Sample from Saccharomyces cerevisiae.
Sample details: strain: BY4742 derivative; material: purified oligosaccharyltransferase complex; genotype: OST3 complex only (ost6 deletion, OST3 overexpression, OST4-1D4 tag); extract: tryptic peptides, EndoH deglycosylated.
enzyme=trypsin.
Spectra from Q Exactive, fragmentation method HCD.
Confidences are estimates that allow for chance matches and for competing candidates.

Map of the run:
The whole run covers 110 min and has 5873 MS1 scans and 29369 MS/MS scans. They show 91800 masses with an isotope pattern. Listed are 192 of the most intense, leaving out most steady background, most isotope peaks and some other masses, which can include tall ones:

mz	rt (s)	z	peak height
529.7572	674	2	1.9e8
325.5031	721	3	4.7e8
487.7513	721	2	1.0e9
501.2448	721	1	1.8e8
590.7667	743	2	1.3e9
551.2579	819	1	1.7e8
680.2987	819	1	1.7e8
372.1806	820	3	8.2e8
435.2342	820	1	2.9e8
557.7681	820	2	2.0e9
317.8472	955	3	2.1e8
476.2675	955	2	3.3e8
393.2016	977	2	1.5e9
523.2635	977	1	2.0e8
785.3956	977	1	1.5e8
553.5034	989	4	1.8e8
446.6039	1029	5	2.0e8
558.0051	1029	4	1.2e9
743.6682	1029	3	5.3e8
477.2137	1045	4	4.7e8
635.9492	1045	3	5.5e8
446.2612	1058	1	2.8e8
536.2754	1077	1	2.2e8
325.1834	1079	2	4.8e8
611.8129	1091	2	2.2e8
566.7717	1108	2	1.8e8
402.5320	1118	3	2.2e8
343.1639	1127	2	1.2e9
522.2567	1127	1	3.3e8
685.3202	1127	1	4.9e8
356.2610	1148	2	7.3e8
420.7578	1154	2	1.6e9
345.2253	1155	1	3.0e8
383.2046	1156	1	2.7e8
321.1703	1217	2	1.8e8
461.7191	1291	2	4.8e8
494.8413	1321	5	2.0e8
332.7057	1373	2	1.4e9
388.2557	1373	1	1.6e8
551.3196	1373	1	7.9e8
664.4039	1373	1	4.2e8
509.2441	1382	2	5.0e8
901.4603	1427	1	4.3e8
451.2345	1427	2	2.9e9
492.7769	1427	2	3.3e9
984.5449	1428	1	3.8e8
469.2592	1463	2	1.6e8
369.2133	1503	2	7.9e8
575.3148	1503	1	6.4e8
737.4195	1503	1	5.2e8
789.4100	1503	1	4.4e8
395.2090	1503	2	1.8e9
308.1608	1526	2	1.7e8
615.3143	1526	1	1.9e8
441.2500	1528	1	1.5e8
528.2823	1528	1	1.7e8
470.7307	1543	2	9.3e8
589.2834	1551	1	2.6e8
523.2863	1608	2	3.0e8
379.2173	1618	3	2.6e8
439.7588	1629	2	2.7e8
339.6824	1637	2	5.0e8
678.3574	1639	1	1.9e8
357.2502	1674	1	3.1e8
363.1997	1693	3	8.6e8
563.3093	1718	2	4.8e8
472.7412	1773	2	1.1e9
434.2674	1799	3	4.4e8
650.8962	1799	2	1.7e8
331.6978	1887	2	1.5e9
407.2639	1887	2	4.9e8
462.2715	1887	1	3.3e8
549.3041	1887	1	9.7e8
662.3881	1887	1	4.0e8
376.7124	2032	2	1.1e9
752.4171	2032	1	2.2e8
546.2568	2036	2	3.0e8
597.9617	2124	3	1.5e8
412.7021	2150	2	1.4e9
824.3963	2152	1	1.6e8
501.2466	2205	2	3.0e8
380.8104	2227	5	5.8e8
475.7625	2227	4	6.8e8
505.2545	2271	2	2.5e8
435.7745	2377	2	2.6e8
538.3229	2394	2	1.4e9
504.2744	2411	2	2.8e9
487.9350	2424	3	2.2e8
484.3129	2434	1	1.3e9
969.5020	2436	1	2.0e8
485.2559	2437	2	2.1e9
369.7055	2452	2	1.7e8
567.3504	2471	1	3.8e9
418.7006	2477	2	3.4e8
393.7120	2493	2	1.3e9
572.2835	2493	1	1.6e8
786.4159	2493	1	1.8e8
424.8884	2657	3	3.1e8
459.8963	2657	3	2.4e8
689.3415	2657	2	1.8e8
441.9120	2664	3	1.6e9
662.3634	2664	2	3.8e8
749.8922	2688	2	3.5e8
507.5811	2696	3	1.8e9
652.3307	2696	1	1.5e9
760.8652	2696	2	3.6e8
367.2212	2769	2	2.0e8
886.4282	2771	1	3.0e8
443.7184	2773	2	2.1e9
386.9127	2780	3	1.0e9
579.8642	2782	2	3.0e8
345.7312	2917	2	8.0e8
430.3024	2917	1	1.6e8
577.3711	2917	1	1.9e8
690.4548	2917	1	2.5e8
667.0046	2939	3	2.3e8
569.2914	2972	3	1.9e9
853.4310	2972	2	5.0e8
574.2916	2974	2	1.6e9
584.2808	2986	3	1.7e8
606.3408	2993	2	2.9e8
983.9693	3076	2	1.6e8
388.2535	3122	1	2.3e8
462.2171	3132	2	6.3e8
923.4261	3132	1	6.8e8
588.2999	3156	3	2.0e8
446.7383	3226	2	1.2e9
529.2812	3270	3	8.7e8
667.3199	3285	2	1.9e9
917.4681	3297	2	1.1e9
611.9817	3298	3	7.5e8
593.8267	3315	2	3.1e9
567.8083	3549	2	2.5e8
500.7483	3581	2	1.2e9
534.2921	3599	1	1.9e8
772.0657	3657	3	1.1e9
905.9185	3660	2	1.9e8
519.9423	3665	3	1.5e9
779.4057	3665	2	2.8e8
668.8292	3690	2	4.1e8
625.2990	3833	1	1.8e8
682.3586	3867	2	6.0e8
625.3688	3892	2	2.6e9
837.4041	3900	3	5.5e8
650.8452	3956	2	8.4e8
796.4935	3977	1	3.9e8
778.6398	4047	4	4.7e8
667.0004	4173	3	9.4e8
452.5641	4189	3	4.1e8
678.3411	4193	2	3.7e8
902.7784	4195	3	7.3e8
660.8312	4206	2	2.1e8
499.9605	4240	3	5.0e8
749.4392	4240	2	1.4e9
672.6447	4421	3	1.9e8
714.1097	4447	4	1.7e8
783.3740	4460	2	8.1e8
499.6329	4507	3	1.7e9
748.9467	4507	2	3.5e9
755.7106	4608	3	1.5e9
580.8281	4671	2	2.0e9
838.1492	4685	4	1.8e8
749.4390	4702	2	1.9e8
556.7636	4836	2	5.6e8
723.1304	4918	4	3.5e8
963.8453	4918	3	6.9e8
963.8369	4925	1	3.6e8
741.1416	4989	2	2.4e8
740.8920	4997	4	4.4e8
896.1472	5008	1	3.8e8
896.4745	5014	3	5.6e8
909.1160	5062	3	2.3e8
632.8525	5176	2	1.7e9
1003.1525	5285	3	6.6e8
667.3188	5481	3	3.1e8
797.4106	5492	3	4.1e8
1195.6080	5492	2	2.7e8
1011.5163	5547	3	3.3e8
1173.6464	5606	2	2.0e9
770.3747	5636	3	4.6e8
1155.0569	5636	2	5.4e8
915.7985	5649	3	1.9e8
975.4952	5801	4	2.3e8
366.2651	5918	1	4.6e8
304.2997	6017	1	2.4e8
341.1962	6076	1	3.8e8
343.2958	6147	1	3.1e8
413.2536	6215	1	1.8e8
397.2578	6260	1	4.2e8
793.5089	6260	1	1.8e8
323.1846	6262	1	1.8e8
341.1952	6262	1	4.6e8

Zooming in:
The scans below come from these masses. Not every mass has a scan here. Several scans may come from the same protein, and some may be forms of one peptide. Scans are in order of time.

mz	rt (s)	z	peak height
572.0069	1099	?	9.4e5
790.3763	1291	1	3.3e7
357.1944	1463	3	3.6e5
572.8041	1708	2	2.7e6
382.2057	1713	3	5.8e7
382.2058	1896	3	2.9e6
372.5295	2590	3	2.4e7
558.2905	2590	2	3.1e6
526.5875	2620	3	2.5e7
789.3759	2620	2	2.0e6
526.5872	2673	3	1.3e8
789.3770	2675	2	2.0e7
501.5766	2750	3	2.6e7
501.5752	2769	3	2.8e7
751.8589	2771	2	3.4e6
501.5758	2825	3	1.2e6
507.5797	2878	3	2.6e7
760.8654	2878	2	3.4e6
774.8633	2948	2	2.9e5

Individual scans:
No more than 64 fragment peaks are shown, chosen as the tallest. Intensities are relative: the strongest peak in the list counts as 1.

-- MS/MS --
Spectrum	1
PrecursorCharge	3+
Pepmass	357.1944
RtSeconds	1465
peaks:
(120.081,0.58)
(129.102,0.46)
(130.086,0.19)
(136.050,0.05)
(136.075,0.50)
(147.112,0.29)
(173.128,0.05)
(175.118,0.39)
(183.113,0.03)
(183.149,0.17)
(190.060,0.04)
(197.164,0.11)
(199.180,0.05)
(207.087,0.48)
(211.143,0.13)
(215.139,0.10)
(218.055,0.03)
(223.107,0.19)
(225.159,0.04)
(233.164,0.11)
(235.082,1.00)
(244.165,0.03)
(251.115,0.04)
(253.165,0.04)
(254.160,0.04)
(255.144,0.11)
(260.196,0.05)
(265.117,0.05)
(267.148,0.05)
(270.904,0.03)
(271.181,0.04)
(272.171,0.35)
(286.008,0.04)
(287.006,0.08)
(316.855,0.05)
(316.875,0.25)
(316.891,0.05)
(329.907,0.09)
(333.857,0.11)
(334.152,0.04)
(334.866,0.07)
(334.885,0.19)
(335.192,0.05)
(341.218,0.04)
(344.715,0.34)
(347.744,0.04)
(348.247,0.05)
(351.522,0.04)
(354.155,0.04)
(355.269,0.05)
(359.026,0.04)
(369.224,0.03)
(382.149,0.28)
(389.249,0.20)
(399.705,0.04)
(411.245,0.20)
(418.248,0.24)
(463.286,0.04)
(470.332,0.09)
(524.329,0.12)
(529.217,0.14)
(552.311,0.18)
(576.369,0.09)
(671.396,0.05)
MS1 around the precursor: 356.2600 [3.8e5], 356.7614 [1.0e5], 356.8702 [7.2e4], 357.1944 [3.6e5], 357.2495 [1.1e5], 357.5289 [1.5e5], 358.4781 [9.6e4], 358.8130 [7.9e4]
Assignments: 175.118 y1, 272.171 y2, 271.181 y4 2+, 344.715 y5 2+, 418.248 y6 2+, 235.082 b2, 382.149 b3, 529.217 b4, 399.705 b6 2+, 254.160 y2-H2O, 255.144 y2-NH3, 411.245 y3-NH3, 524.329 y4-NH3, 671.396 y5-NH3, 207.087 a2, 354.155 a3, 351.522 precursor-NH3 3+, 120.081 imm F
Top hit: D(-h2o)HFFIRPR [high, 90%]

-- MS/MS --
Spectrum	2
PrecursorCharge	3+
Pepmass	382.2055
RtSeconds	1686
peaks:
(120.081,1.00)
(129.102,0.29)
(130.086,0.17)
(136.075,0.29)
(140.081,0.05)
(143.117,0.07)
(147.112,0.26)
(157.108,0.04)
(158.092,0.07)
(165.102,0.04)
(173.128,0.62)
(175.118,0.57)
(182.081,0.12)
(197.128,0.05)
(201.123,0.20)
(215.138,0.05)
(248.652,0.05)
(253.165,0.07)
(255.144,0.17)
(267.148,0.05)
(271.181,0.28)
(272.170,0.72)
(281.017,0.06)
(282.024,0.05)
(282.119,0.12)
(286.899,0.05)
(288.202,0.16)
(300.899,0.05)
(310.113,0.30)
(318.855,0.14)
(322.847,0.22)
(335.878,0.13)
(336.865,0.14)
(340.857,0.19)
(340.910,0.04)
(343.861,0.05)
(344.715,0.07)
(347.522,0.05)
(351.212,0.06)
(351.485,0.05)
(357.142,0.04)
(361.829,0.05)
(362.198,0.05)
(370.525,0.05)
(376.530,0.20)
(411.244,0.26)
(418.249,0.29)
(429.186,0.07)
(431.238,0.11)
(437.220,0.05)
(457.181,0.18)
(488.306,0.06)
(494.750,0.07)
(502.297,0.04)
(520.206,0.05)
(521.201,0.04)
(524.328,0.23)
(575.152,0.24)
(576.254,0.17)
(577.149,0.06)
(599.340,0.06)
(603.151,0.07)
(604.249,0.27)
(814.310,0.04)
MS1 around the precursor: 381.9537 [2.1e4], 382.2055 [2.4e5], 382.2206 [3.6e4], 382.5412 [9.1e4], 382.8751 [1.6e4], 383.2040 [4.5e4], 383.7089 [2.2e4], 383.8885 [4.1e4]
Compared with scan 1, this peptide measures about 75.03 Da heavier. The peaks in common include scan 1's y1, y2, y4 2+, y5 2+ and y6 2+. Shifted by that mass, divided by the ion's charge: scan 1's b2 to 310.113, b3 to 457.181, b4 to 604.249, b6 2+ to 437.220.
Assignments: 175.118 y1, 272.170 y2, 271.181 y4 2+, 344.715 y5 2+, 418.249 y6 2+, 310.113 b2, 457.181 b3, 604.249 b4, 437.220 b6 2+, 157.108 y1-H2O, 158.092 y1-NH3, 255.144 y2-NH3, 411.244 y3-NH3, 524.328 y4-NH3, 282.119 a2, 429.186 a3, 576.254 a4, 376.530 precursor-NH3 3+, 120.081 imm F
Top hit: (cam)-DHFFIRPR [moderate, 65%]; or DH(cam)FFIRPR [very low, 5%]; or something else [very low, 30%]
Same sequence; the site is what is uncertain.

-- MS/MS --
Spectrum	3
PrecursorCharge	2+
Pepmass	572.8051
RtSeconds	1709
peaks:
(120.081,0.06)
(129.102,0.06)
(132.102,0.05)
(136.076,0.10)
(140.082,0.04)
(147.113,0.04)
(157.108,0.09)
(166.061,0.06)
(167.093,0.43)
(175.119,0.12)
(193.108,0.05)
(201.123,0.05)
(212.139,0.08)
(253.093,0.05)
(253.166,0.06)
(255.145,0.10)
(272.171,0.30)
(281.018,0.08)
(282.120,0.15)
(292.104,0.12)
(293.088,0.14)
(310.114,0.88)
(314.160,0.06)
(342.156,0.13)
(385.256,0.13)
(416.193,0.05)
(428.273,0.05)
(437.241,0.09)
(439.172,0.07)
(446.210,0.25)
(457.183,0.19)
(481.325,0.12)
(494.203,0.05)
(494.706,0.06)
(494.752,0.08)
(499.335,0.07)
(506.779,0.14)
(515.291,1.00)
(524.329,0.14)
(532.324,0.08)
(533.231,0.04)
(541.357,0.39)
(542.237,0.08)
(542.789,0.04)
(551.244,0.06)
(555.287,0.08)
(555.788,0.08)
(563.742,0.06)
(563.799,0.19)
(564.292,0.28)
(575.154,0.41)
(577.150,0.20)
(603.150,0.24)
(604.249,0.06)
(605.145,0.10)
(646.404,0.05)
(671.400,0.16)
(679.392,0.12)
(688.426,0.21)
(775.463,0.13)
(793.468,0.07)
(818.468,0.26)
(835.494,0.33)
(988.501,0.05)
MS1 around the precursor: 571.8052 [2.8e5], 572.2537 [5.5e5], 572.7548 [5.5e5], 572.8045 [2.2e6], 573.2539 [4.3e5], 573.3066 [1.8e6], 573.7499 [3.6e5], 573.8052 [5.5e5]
Relative to scan 1, the neutral mass is about 75.03 Da heavier. The peaks in common include scan 1's y1 and y2. Moved by the same mass: that scan's b2 to 310.114, b3 to 457.183, b4 to 604.249.
Assignments: 175.119 y1, 272.171 y2, 428.273 y3, 541.357 y4, 688.426 y5, 835.494 y6, 515.291 y7 2+, 310.114 b2, 457.183 b3, 604.249 b4, 157.108 y1-H2O, 255.145 y2-NH3, 524.329 y4-NH3, 671.400 y5-NH3, 818.468 y6-NH3, 506.779 y7-NH3 2+, 292.104 b2-H2O, 439.172 b3-H2O, 282.120 a2, 563.799 precursor-H2O 2+, 564.292 precursor-NH3 2+, 314.160 int H(cam)F-CO, 342.156 int H(cam)F, 120.081 imm F
Top hit: DH(cam)FFIRPR [moderate, 75%]; or something else [very low, 25%]

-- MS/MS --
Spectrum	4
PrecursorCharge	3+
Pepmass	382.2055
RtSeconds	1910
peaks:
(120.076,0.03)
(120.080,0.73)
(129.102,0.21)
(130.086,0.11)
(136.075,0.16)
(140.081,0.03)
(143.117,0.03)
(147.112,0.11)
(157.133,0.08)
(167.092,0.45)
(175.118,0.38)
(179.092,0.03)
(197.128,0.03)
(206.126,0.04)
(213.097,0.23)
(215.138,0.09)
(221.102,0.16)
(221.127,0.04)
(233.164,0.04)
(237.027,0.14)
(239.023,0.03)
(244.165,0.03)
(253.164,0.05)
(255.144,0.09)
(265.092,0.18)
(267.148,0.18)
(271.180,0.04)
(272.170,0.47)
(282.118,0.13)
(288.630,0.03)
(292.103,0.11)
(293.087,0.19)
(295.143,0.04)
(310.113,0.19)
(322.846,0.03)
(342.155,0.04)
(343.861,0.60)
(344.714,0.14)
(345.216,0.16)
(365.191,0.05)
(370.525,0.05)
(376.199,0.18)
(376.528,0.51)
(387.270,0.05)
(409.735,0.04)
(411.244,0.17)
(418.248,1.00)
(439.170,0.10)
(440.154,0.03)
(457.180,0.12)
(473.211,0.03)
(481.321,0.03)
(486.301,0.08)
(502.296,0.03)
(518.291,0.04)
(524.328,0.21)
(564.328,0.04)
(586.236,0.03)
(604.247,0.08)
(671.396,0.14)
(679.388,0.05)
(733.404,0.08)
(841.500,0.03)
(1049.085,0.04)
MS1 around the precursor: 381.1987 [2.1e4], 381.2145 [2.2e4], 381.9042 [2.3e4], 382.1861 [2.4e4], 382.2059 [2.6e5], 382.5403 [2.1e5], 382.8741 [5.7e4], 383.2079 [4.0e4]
Assignments: 175.118 y1, 272.170 y2, 271.180 y4 2+, 344.714 y5 2+, 418.248 y6 2+, 343.861 y7 3+, 310.113 b2, 457.180 b3, 604.247 b4, 255.144 y2-NH3, 411.244 y3-NH3, 206.126 y3-NH3 2+, 524.328 y4-NH3, 671.396 y5-NH3, 409.735 y6-NH3 2+, 292.103 b2-H2O, 439.170 b3-H2O, 586.236 b4-H2O, 282.118 a2, 376.199 precursor-H2O 3+, 376.528 precursor-NH3 3+, 267.148 int FF-CO, 295.143 int FF, 342.155 int H(cam)F, 564.328 int FFIR, 120.080 imm F
Top hit: DH(cam)FFIRPR [low, 45%]; or (cam)-DHFFIRPR [very low, 20%]; or D(cam)HFFIRPR [very low, 5%]; or something else [very low, 30%]
Same sequence; the site is what is uncertain.

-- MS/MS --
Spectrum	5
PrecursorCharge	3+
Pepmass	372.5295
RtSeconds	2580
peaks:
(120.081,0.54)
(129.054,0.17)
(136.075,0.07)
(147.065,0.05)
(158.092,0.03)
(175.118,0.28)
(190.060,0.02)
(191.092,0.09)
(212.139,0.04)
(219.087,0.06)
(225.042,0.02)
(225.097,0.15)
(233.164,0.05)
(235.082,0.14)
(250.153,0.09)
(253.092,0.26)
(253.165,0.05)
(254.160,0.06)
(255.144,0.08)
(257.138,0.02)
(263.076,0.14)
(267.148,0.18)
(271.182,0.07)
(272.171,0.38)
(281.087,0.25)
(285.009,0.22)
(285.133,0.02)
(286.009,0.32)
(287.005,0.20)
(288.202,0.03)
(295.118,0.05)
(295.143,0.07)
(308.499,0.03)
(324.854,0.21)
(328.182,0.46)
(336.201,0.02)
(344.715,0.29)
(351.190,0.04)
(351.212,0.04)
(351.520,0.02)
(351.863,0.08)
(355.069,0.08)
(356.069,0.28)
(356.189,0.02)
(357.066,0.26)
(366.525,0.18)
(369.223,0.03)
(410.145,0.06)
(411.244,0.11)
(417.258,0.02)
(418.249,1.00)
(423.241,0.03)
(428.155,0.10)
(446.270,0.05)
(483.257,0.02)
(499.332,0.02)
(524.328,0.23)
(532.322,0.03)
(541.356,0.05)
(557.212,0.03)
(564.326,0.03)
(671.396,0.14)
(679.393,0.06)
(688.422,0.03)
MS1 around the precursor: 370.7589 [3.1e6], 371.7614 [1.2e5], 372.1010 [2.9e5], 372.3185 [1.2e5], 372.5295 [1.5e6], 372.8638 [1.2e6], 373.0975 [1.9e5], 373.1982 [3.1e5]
Compared with scan 1, the neutral mass is about 46.01 Da heavier. Recurring here: scan 1's y1, y2, y4 2+, y5 2+ and y6 2+. Shifted by that mass: scan 1's b2 to 281.087, b3 to 428.155.
Assignments: 175.118 y1, 272.171 y2, 541.356 y4, 271.182 y4 2+, 688.422 y5, 344.715 y5 2+, 418.249 y6 2+, 324.854 y7 3+, 281.087 b2, 428.155 b3, 158.092 y1-NH3, 254.160 y2-H2O, 255.144 y2-NH3, 411.244 y3-NH3, 524.328 y4-NH3, 671.396 y5-NH3, 336.201 y5-NH3 2+, 263.076 b2-H2O, 410.145 b3-H2O, 557.212 b4-H2O, 253.092 a2, 366.525 precursor-H2O 3+, 257.138 int HF-CO, 267.148 int FF-CO, 285.133 int HF, 295.143 int FF, 417.258 int FIR, 564.326 int FFIR, 120.081 imm F
Top hit: (fo)-DHFFIRPR [high, 90%]

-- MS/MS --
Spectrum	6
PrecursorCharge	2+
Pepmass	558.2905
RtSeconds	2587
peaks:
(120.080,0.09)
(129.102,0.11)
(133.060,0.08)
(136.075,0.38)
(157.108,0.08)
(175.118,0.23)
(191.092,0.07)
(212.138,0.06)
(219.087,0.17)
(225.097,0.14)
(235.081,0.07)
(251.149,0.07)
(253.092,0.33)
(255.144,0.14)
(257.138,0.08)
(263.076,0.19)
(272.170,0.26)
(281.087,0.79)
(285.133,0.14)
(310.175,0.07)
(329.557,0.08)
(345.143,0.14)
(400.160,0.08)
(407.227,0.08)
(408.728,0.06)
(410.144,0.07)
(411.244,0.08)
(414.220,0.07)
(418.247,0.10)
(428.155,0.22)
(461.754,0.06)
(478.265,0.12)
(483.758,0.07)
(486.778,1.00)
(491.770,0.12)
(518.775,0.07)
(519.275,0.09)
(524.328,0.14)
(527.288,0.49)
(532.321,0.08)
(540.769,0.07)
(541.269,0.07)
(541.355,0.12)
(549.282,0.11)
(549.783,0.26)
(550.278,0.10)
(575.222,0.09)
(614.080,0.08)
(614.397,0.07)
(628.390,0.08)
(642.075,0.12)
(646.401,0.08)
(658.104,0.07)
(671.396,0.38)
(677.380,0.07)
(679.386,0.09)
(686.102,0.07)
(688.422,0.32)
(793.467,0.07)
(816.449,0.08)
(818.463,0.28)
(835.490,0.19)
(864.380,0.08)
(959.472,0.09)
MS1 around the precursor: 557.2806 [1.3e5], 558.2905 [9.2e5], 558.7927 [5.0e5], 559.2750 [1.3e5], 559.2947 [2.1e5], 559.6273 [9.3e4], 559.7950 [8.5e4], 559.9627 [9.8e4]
The same neutral mass as scan 5, in a different charge state and at about the same time. The peaks in common include scan 5's b2, b3, y1, y2, y4, y5 and y6 2+.
Assignments: 175.118 y1, 272.170 y2, 541.355 y4, 688.422 y5, 835.490 y6, 418.247 y6 2+, 486.778 y7 2+, 281.087 b2, 428.155 b3, 575.222 b4, 157.108 y1-H2O, 255.144 y2-NH3, 411.244 y3-NH3, 524.328 y4-NH3, 671.396 y5-NH3, 818.463 y6-NH3, 478.265 y7-NH3 2+, 263.076 b2-H2O, 410.144 b3-H2O, 253.092 a2, 400.160 a3, 549.282 precursor-H2O 2+, 257.138 int HF-CO, 285.133 int HF, 120.080 imm F
Top hit: (fo)-DHFFIRPR [high, 90%]

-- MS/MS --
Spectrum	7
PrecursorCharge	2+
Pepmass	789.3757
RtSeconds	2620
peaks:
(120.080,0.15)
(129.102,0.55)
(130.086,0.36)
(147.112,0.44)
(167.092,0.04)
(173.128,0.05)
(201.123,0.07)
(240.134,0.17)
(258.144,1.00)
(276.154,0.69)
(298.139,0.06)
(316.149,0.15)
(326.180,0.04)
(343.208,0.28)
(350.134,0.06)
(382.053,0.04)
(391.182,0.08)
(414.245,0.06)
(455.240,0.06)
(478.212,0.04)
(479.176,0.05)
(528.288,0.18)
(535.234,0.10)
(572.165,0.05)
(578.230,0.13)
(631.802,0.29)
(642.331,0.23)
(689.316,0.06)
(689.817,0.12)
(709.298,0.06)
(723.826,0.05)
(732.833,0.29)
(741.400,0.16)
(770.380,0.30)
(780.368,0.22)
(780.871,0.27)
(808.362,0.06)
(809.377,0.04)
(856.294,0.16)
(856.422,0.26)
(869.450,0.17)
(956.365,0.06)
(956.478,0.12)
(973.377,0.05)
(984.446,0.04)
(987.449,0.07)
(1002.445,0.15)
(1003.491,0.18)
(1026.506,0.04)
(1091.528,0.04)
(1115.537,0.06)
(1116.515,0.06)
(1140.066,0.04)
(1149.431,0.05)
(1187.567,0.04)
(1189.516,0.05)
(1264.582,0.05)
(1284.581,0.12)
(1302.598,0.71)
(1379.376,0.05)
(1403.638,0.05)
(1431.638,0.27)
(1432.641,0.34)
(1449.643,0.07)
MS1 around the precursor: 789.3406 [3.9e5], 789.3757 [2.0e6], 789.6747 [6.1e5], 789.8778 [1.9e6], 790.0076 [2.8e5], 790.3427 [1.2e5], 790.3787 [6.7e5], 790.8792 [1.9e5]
Assignments: 147.112 y1, 276.154 y2, 391.182 y3, 478.212 y4, 535.234 y5, 709.298 y7, 808.362 y8, 1002.445 y9, 1115.537 y10, 631.802 y11 2+, 689.316 y12 2+, 732.833 y13 2+, 201.123 b2, 316.149 b3, 770.380 b6, 869.450 b7, 956.478 b8, 1187.567 b11, 1302.598 b12, 1431.638 b13, 129.102 y1-H2O, 130.086 y1-NH3, 258.144 y2-H2O, 723.826 y13-H2O 2+, 298.139 b3-H2O, 1284.581 b12-H2O, 173.128 a2, 1403.638 a13, 780.368 precursor-H2O 2+, 350.134 int SDF, 455.240 int FLH(cam), 120.080 imm F, 780.871 precursor-H2O 2+ isotope, 1432.641 b13 isotope
Top hit: LSDFLH(cam)VSSGSDEK [high, 90%]

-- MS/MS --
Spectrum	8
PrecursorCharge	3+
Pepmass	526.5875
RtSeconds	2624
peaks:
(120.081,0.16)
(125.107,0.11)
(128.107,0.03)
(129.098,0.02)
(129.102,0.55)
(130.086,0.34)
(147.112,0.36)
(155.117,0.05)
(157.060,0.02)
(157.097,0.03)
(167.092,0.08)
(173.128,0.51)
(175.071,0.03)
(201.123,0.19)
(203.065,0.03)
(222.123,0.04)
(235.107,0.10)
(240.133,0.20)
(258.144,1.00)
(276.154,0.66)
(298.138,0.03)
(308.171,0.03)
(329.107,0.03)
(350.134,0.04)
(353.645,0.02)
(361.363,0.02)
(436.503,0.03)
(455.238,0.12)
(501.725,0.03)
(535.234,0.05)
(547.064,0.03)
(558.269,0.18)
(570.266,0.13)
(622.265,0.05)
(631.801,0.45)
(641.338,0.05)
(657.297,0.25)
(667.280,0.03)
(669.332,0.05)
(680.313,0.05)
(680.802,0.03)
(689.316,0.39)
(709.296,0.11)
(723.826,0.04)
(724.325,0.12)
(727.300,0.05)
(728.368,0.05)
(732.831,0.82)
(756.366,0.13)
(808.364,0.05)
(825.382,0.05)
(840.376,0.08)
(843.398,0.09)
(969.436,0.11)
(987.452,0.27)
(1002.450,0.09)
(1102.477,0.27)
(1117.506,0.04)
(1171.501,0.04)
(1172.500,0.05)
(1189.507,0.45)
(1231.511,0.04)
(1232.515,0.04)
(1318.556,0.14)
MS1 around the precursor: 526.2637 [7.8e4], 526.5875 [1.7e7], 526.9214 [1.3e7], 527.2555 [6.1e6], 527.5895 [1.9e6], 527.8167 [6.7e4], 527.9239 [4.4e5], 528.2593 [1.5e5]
The same neutral mass as scan 7, in a different charge state and at about the same time. Shared peaks include that scan's y2, y5, y7, y8, y9, y11 2+, y12 2+ and y13 2+.
Assignments: 147.112 y1, 276.154 y2, 535.234 y5, 622.265 y6, 709.296 y7, 808.364 y8, 1002.450 y9, 501.725 y9 2+, 558.269 y10 2+, 631.801 y11 2+, 689.316 y12 2+, 732.831 y13 2+, 201.123 b2, 129.102 y1-H2O, 130.086 y1-NH3, 258.144 y2-H2O, 680.313 y12-H2O 2+, 680.802 y12-NH3 2+, 723.826 y13-H2O 2+, 298.138 b3-H2O, 173.128 a2, 157.060 int SS-H2O, 175.071 int SS, 203.065 int SD, 308.171 int LH(cam), 350.134 int SDF, 455.238 int FLH(cam), 570.266 int DFLH(cam), 120.081 imm F
Top hit: LSDFLH(cam)VSSGSDEK [high, 90%]

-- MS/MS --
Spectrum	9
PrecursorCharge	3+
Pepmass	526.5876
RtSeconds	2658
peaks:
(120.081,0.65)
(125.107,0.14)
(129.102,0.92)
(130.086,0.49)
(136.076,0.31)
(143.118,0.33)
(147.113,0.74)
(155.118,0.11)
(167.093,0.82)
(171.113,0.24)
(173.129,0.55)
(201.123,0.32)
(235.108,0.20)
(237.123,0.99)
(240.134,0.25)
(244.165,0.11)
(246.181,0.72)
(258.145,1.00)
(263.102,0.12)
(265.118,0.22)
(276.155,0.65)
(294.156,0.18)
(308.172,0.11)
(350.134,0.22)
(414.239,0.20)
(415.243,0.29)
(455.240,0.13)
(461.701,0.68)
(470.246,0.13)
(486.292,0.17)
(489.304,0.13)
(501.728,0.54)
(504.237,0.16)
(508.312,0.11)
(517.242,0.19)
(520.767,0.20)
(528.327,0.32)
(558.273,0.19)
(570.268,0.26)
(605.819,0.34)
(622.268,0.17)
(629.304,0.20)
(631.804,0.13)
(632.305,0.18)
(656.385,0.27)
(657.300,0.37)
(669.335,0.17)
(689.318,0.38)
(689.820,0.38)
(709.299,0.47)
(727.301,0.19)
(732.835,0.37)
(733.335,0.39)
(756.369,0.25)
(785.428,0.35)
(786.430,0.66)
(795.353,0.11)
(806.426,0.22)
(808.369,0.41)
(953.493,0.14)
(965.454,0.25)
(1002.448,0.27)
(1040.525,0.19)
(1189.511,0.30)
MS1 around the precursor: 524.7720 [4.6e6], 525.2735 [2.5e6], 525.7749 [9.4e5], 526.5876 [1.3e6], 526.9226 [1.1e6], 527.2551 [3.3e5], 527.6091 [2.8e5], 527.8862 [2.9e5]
Same precursor as scan 8. Shared peaks include that scan's y7, y8, y9, y9 2+, y10 2+, y11 2+, y12 2+ and y13 2+.
Assignments: 147.113 y1, 276.155 y2, 622.268 y6, 709.299 y7, 808.369 y8, 1002.448 y9, 501.728 y9 2+, 558.273 y10 2+, 631.804 y11 2+, 689.318 y12 2+, 732.835 y13 2+, 201.123 b2, 129.102 y1-H2O, 130.086 y1-NH3, 258.145 y2-H2O, 173.129 a2, 350.134 int SDF, 455.240 int FLH(cam), 570.268 int DFLH(cam), 120.081 imm F, 632.305 y11 2+ isotope, 689.820 y12 2+ isotope, 733.335 y13 2+ isotope
Top hit: LSDFLH(cam)VSSGSDEK [high, 90%]

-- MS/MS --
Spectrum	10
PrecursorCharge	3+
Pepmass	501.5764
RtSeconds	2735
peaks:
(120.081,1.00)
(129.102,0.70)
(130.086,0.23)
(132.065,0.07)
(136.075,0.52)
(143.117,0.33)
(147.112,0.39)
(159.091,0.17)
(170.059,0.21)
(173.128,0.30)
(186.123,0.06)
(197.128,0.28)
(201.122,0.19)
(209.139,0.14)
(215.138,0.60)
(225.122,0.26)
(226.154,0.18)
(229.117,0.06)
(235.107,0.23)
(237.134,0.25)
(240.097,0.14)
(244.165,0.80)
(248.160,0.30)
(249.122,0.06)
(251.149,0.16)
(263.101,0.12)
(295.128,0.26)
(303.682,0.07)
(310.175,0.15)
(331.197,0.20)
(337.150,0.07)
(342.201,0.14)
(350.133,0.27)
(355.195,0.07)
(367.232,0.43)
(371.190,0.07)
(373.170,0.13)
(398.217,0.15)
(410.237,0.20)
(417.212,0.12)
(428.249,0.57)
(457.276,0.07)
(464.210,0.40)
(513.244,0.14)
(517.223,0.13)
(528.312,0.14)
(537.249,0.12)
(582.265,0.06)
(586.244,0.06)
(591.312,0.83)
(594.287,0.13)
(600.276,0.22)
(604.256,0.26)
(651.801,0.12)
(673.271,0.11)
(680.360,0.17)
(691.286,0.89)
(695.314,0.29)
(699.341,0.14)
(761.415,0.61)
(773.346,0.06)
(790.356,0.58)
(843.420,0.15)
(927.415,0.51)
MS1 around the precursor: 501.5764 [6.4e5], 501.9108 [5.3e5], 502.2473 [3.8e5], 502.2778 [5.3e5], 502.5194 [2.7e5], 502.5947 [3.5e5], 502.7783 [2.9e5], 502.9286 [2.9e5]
Compared with scan 7, this peptide measures about 75.03 Da lighter. The peaks in common include scan 7's b2 and y1. Moved by the same mass, divided by the ion's charge: scan 7's y9 to 927.415, y11 2+ to 594.287, y12 2+ to 651.801, y13 2+ to 695.314.
Assignments: 147.112 y1, 373.170 y3, 517.223 y5, 604.256 y6, 691.286 y7, 790.356 y8, 927.415 y9, 464.210 y9 2+, 594.287 y11 2+, 651.801 y12 2+, 695.314 y13 2+, 201.122 b2, 129.102 y1-H2O, 130.086 y1-NH3, 586.244 y6-H2O, 673.271 y7-H2O, 173.128 a2, 350.133 int SDF, 398.217 int FLH, 513.244 int DFLH, 120.081 imm F
Top hit: LSDFLHVSSGSD(-h2o)EK [moderate, 70%]; or LSDFLHVSSGSDE(-h2o)K [very low, 15%]; or something else [very low, 15%]
Same sequence; the site is what is uncertain.

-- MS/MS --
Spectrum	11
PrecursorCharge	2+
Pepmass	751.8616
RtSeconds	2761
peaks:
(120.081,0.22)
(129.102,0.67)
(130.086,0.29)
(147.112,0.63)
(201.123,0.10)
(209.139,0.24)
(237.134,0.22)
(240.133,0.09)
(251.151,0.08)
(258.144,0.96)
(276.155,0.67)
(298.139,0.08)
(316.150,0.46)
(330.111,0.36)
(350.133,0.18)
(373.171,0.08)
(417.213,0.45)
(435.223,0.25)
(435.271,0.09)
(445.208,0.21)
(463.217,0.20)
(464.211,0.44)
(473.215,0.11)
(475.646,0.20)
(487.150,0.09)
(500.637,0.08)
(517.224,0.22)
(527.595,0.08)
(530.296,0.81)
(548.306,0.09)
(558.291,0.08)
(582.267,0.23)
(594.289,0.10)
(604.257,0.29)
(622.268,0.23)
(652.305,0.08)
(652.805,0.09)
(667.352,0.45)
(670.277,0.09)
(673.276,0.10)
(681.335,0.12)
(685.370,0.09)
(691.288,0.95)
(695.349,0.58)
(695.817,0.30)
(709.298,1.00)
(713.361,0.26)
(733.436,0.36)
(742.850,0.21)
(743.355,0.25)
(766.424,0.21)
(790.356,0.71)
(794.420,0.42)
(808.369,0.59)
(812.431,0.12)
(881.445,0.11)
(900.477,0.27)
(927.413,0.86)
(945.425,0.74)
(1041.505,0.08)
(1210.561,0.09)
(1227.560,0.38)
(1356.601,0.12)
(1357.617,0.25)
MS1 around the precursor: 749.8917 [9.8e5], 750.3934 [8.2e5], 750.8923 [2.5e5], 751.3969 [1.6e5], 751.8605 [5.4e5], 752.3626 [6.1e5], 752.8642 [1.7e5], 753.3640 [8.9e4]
Assignments: none
Top hit: unknown

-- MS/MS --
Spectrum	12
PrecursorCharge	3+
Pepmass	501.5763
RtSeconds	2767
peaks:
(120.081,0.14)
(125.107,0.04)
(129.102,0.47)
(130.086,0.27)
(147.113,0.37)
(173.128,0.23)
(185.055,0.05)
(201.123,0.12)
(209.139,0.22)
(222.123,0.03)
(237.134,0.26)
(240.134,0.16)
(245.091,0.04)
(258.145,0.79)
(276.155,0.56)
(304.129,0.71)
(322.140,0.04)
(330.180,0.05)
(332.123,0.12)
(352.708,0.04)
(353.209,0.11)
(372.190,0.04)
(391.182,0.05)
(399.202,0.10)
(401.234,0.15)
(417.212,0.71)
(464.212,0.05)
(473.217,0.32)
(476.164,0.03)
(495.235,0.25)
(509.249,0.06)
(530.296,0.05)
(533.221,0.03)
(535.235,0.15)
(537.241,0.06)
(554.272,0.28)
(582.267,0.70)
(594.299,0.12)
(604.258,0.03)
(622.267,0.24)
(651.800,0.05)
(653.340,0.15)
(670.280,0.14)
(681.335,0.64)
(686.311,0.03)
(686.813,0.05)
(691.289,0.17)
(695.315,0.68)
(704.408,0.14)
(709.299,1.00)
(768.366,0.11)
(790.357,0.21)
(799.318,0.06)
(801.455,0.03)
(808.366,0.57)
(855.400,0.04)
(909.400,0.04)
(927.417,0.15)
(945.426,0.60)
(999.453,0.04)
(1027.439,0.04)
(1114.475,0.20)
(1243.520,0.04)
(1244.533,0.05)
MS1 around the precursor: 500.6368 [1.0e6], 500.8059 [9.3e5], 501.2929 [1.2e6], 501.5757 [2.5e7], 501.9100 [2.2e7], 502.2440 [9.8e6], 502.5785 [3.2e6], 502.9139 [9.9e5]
Assignments: none
Top hit: no peptide assigned

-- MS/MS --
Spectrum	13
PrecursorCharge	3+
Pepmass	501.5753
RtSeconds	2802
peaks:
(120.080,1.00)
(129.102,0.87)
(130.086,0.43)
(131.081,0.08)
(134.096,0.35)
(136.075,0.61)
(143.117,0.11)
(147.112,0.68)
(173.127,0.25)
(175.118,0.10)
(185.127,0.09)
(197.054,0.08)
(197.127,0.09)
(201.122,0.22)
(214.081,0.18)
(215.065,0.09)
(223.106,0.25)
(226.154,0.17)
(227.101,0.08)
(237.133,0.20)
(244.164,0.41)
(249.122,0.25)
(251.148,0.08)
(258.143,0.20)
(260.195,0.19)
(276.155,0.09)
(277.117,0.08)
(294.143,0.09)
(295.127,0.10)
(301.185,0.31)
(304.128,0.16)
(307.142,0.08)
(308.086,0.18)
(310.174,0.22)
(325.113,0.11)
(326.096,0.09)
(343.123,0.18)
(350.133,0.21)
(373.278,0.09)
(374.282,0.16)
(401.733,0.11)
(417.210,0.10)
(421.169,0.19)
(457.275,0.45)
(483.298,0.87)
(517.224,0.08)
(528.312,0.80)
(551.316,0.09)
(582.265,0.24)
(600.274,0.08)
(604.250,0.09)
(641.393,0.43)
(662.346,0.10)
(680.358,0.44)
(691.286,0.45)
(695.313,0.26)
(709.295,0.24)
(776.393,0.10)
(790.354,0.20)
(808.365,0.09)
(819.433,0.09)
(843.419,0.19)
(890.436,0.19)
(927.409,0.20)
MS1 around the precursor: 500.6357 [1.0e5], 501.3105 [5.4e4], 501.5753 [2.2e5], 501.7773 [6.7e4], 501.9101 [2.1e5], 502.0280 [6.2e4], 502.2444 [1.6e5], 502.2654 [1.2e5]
Assignments: none
Top hit: none found

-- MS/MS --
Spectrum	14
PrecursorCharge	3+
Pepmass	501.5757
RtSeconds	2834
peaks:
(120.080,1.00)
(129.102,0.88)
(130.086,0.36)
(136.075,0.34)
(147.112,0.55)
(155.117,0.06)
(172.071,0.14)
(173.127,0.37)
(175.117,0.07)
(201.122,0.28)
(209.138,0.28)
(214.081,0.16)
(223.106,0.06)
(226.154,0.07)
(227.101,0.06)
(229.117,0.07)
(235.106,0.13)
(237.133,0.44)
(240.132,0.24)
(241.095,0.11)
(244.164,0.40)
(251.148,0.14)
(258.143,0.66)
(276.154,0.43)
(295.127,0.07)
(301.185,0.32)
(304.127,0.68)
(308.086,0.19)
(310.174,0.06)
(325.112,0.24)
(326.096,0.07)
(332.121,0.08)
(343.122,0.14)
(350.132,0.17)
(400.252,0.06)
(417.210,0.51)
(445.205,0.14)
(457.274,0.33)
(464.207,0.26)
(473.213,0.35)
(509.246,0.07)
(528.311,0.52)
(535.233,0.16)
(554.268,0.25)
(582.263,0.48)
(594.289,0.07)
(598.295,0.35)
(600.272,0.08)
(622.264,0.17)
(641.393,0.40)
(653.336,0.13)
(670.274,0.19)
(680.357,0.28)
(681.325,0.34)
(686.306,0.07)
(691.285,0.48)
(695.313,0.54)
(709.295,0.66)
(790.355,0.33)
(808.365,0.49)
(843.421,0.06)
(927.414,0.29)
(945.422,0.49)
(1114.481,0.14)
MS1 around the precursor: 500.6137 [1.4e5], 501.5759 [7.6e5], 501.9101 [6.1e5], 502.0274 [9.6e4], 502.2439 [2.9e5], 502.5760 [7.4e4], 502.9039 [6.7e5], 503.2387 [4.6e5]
Assignments: none
Top hit: no peptide assigned

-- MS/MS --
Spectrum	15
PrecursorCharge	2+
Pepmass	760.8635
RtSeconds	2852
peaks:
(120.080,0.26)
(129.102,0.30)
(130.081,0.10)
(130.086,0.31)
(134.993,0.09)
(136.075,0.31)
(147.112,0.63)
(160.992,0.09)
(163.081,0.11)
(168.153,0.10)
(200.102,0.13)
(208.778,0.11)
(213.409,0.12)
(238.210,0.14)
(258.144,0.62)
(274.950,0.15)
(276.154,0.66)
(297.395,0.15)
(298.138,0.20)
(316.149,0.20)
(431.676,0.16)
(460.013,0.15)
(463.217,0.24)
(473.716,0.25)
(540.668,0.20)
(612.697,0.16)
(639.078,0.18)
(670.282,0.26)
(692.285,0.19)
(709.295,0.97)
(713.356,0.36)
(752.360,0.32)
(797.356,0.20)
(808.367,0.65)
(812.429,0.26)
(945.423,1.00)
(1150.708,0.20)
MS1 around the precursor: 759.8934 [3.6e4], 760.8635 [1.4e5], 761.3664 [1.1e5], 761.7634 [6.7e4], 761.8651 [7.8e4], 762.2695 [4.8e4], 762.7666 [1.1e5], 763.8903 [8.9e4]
Relative to scan 7, the neutral mass is about 57.02 Da lighter. Shared peaks include scan 7's b3, y1, y2, y7 and y8. Shifted by that mass: scan 7's b6 to 713.356, b7 to 812.429, y9 to 945.423.
Assignments: 147.112 y1, 276.154 y2, 709.295 y7, 808.367 y8, 945.423 y9, 316.149 b3, 463.217 b4, 713.356 b6, 812.429 b7, 129.102 y1-H2O, 130.086 y1-NH3, 258.144 y2-H2O, 298.138 b3-H2O, 120.080 imm F
Top hit: LSDFLHVSSGSDEK [very high, 99%]

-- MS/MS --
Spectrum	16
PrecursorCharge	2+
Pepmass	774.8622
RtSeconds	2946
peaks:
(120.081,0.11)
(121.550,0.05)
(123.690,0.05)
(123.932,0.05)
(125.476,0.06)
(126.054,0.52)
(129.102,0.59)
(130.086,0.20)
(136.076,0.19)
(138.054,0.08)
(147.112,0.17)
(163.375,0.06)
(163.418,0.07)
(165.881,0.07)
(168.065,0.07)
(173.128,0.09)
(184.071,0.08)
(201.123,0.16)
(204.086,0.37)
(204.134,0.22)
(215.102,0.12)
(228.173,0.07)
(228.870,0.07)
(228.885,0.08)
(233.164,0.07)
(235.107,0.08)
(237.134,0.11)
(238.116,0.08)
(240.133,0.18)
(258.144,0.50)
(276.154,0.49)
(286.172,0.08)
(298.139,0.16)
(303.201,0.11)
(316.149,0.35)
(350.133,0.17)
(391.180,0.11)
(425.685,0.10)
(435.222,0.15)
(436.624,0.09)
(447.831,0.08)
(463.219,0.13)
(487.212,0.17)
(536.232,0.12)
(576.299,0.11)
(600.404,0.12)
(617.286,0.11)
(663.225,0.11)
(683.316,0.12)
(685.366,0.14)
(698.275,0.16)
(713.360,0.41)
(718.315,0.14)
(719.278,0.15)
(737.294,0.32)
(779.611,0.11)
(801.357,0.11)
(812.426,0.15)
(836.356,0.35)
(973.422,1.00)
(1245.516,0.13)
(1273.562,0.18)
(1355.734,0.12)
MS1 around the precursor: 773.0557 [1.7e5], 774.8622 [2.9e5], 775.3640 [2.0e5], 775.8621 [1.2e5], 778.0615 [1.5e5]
Assignments: 147.112 y1, 276.154 y2, 391.180 y3, 737.294 y7, 836.356 y8, 973.422 y9, 487.212 y9 2+, 617.286 y11 2+, 718.315 y13 2+, 201.123 b2, 316.149 b3, 463.219 b4, 576.299 b5, 713.360 b6, 812.426 b7, 1273.562 b12, 129.102 y1-H2O, 130.086 y1-NH3, 258.144 y2-H2O, 719.278 y7-H2O, 298.139 b3-H2O, 173.128 a2, 435.222 a4, 685.366 a6, 237.134 int HV, 350.133 int SDF, 120.081 imm F
Top hit: LSDFLHVSSGS(fo)DEK [very low, 30%]; or LSDFLHVSS(fo)GSDEK [very low, 30%]; or LSDFLHVS(fo)SGSDEK [very low, 30%]
Same sequence; the site is what is uncertain.

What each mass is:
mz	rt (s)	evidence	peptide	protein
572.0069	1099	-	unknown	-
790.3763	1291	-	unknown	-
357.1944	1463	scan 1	D(-h2o)HFFIRPR	OST1
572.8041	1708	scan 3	DH(cam)FFIRPR (uncertain)	OST1, if the peptide is right
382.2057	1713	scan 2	(cam)-DHFFIRPR (uncertain)	OST1, if the peptide is right
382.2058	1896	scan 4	DH(cam)FFIRPR (only a guess)	OST1, if the peptide is right
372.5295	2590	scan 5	(fo)-DHFFIRPR	OST1
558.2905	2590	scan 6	(fo)-DHFFIRPR	OST1
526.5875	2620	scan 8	LSDFLH(cam)VSSGSDEK	OST1
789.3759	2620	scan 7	LSDFLH(cam)VSSGSDEK	OST1
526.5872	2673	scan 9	LSDFLH(cam)VSSGSDEK	OST1
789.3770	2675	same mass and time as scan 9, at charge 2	LSDFLH(cam)VSSGSDEK	OST1
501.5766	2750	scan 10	LSDFLHVSSGSD(-h2o)EK (site uncertain)	OST1
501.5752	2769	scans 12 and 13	unknown	-
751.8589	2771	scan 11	unknown	-
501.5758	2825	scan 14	unknown	-
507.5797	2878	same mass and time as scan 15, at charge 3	LSDFLHVSSGSDEK	OST1
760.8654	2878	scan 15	LSDFLHVSSGSDEK	OST1
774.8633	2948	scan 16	LSDFLHVSSGS(fo)DEK (site uncertain)	OST1

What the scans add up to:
- Scans 1, 5, 6, 7, 8, 9, 10, 15 and 16: 2 peptides of Dolichyl-diphosphooligosaccharide--protein glycosyltransferase subunit 1 (OST1, P41543). These scans cover residues 319-326 and 345-358 of its 476 residues. Scans 2, 3 and 4 may belong here too.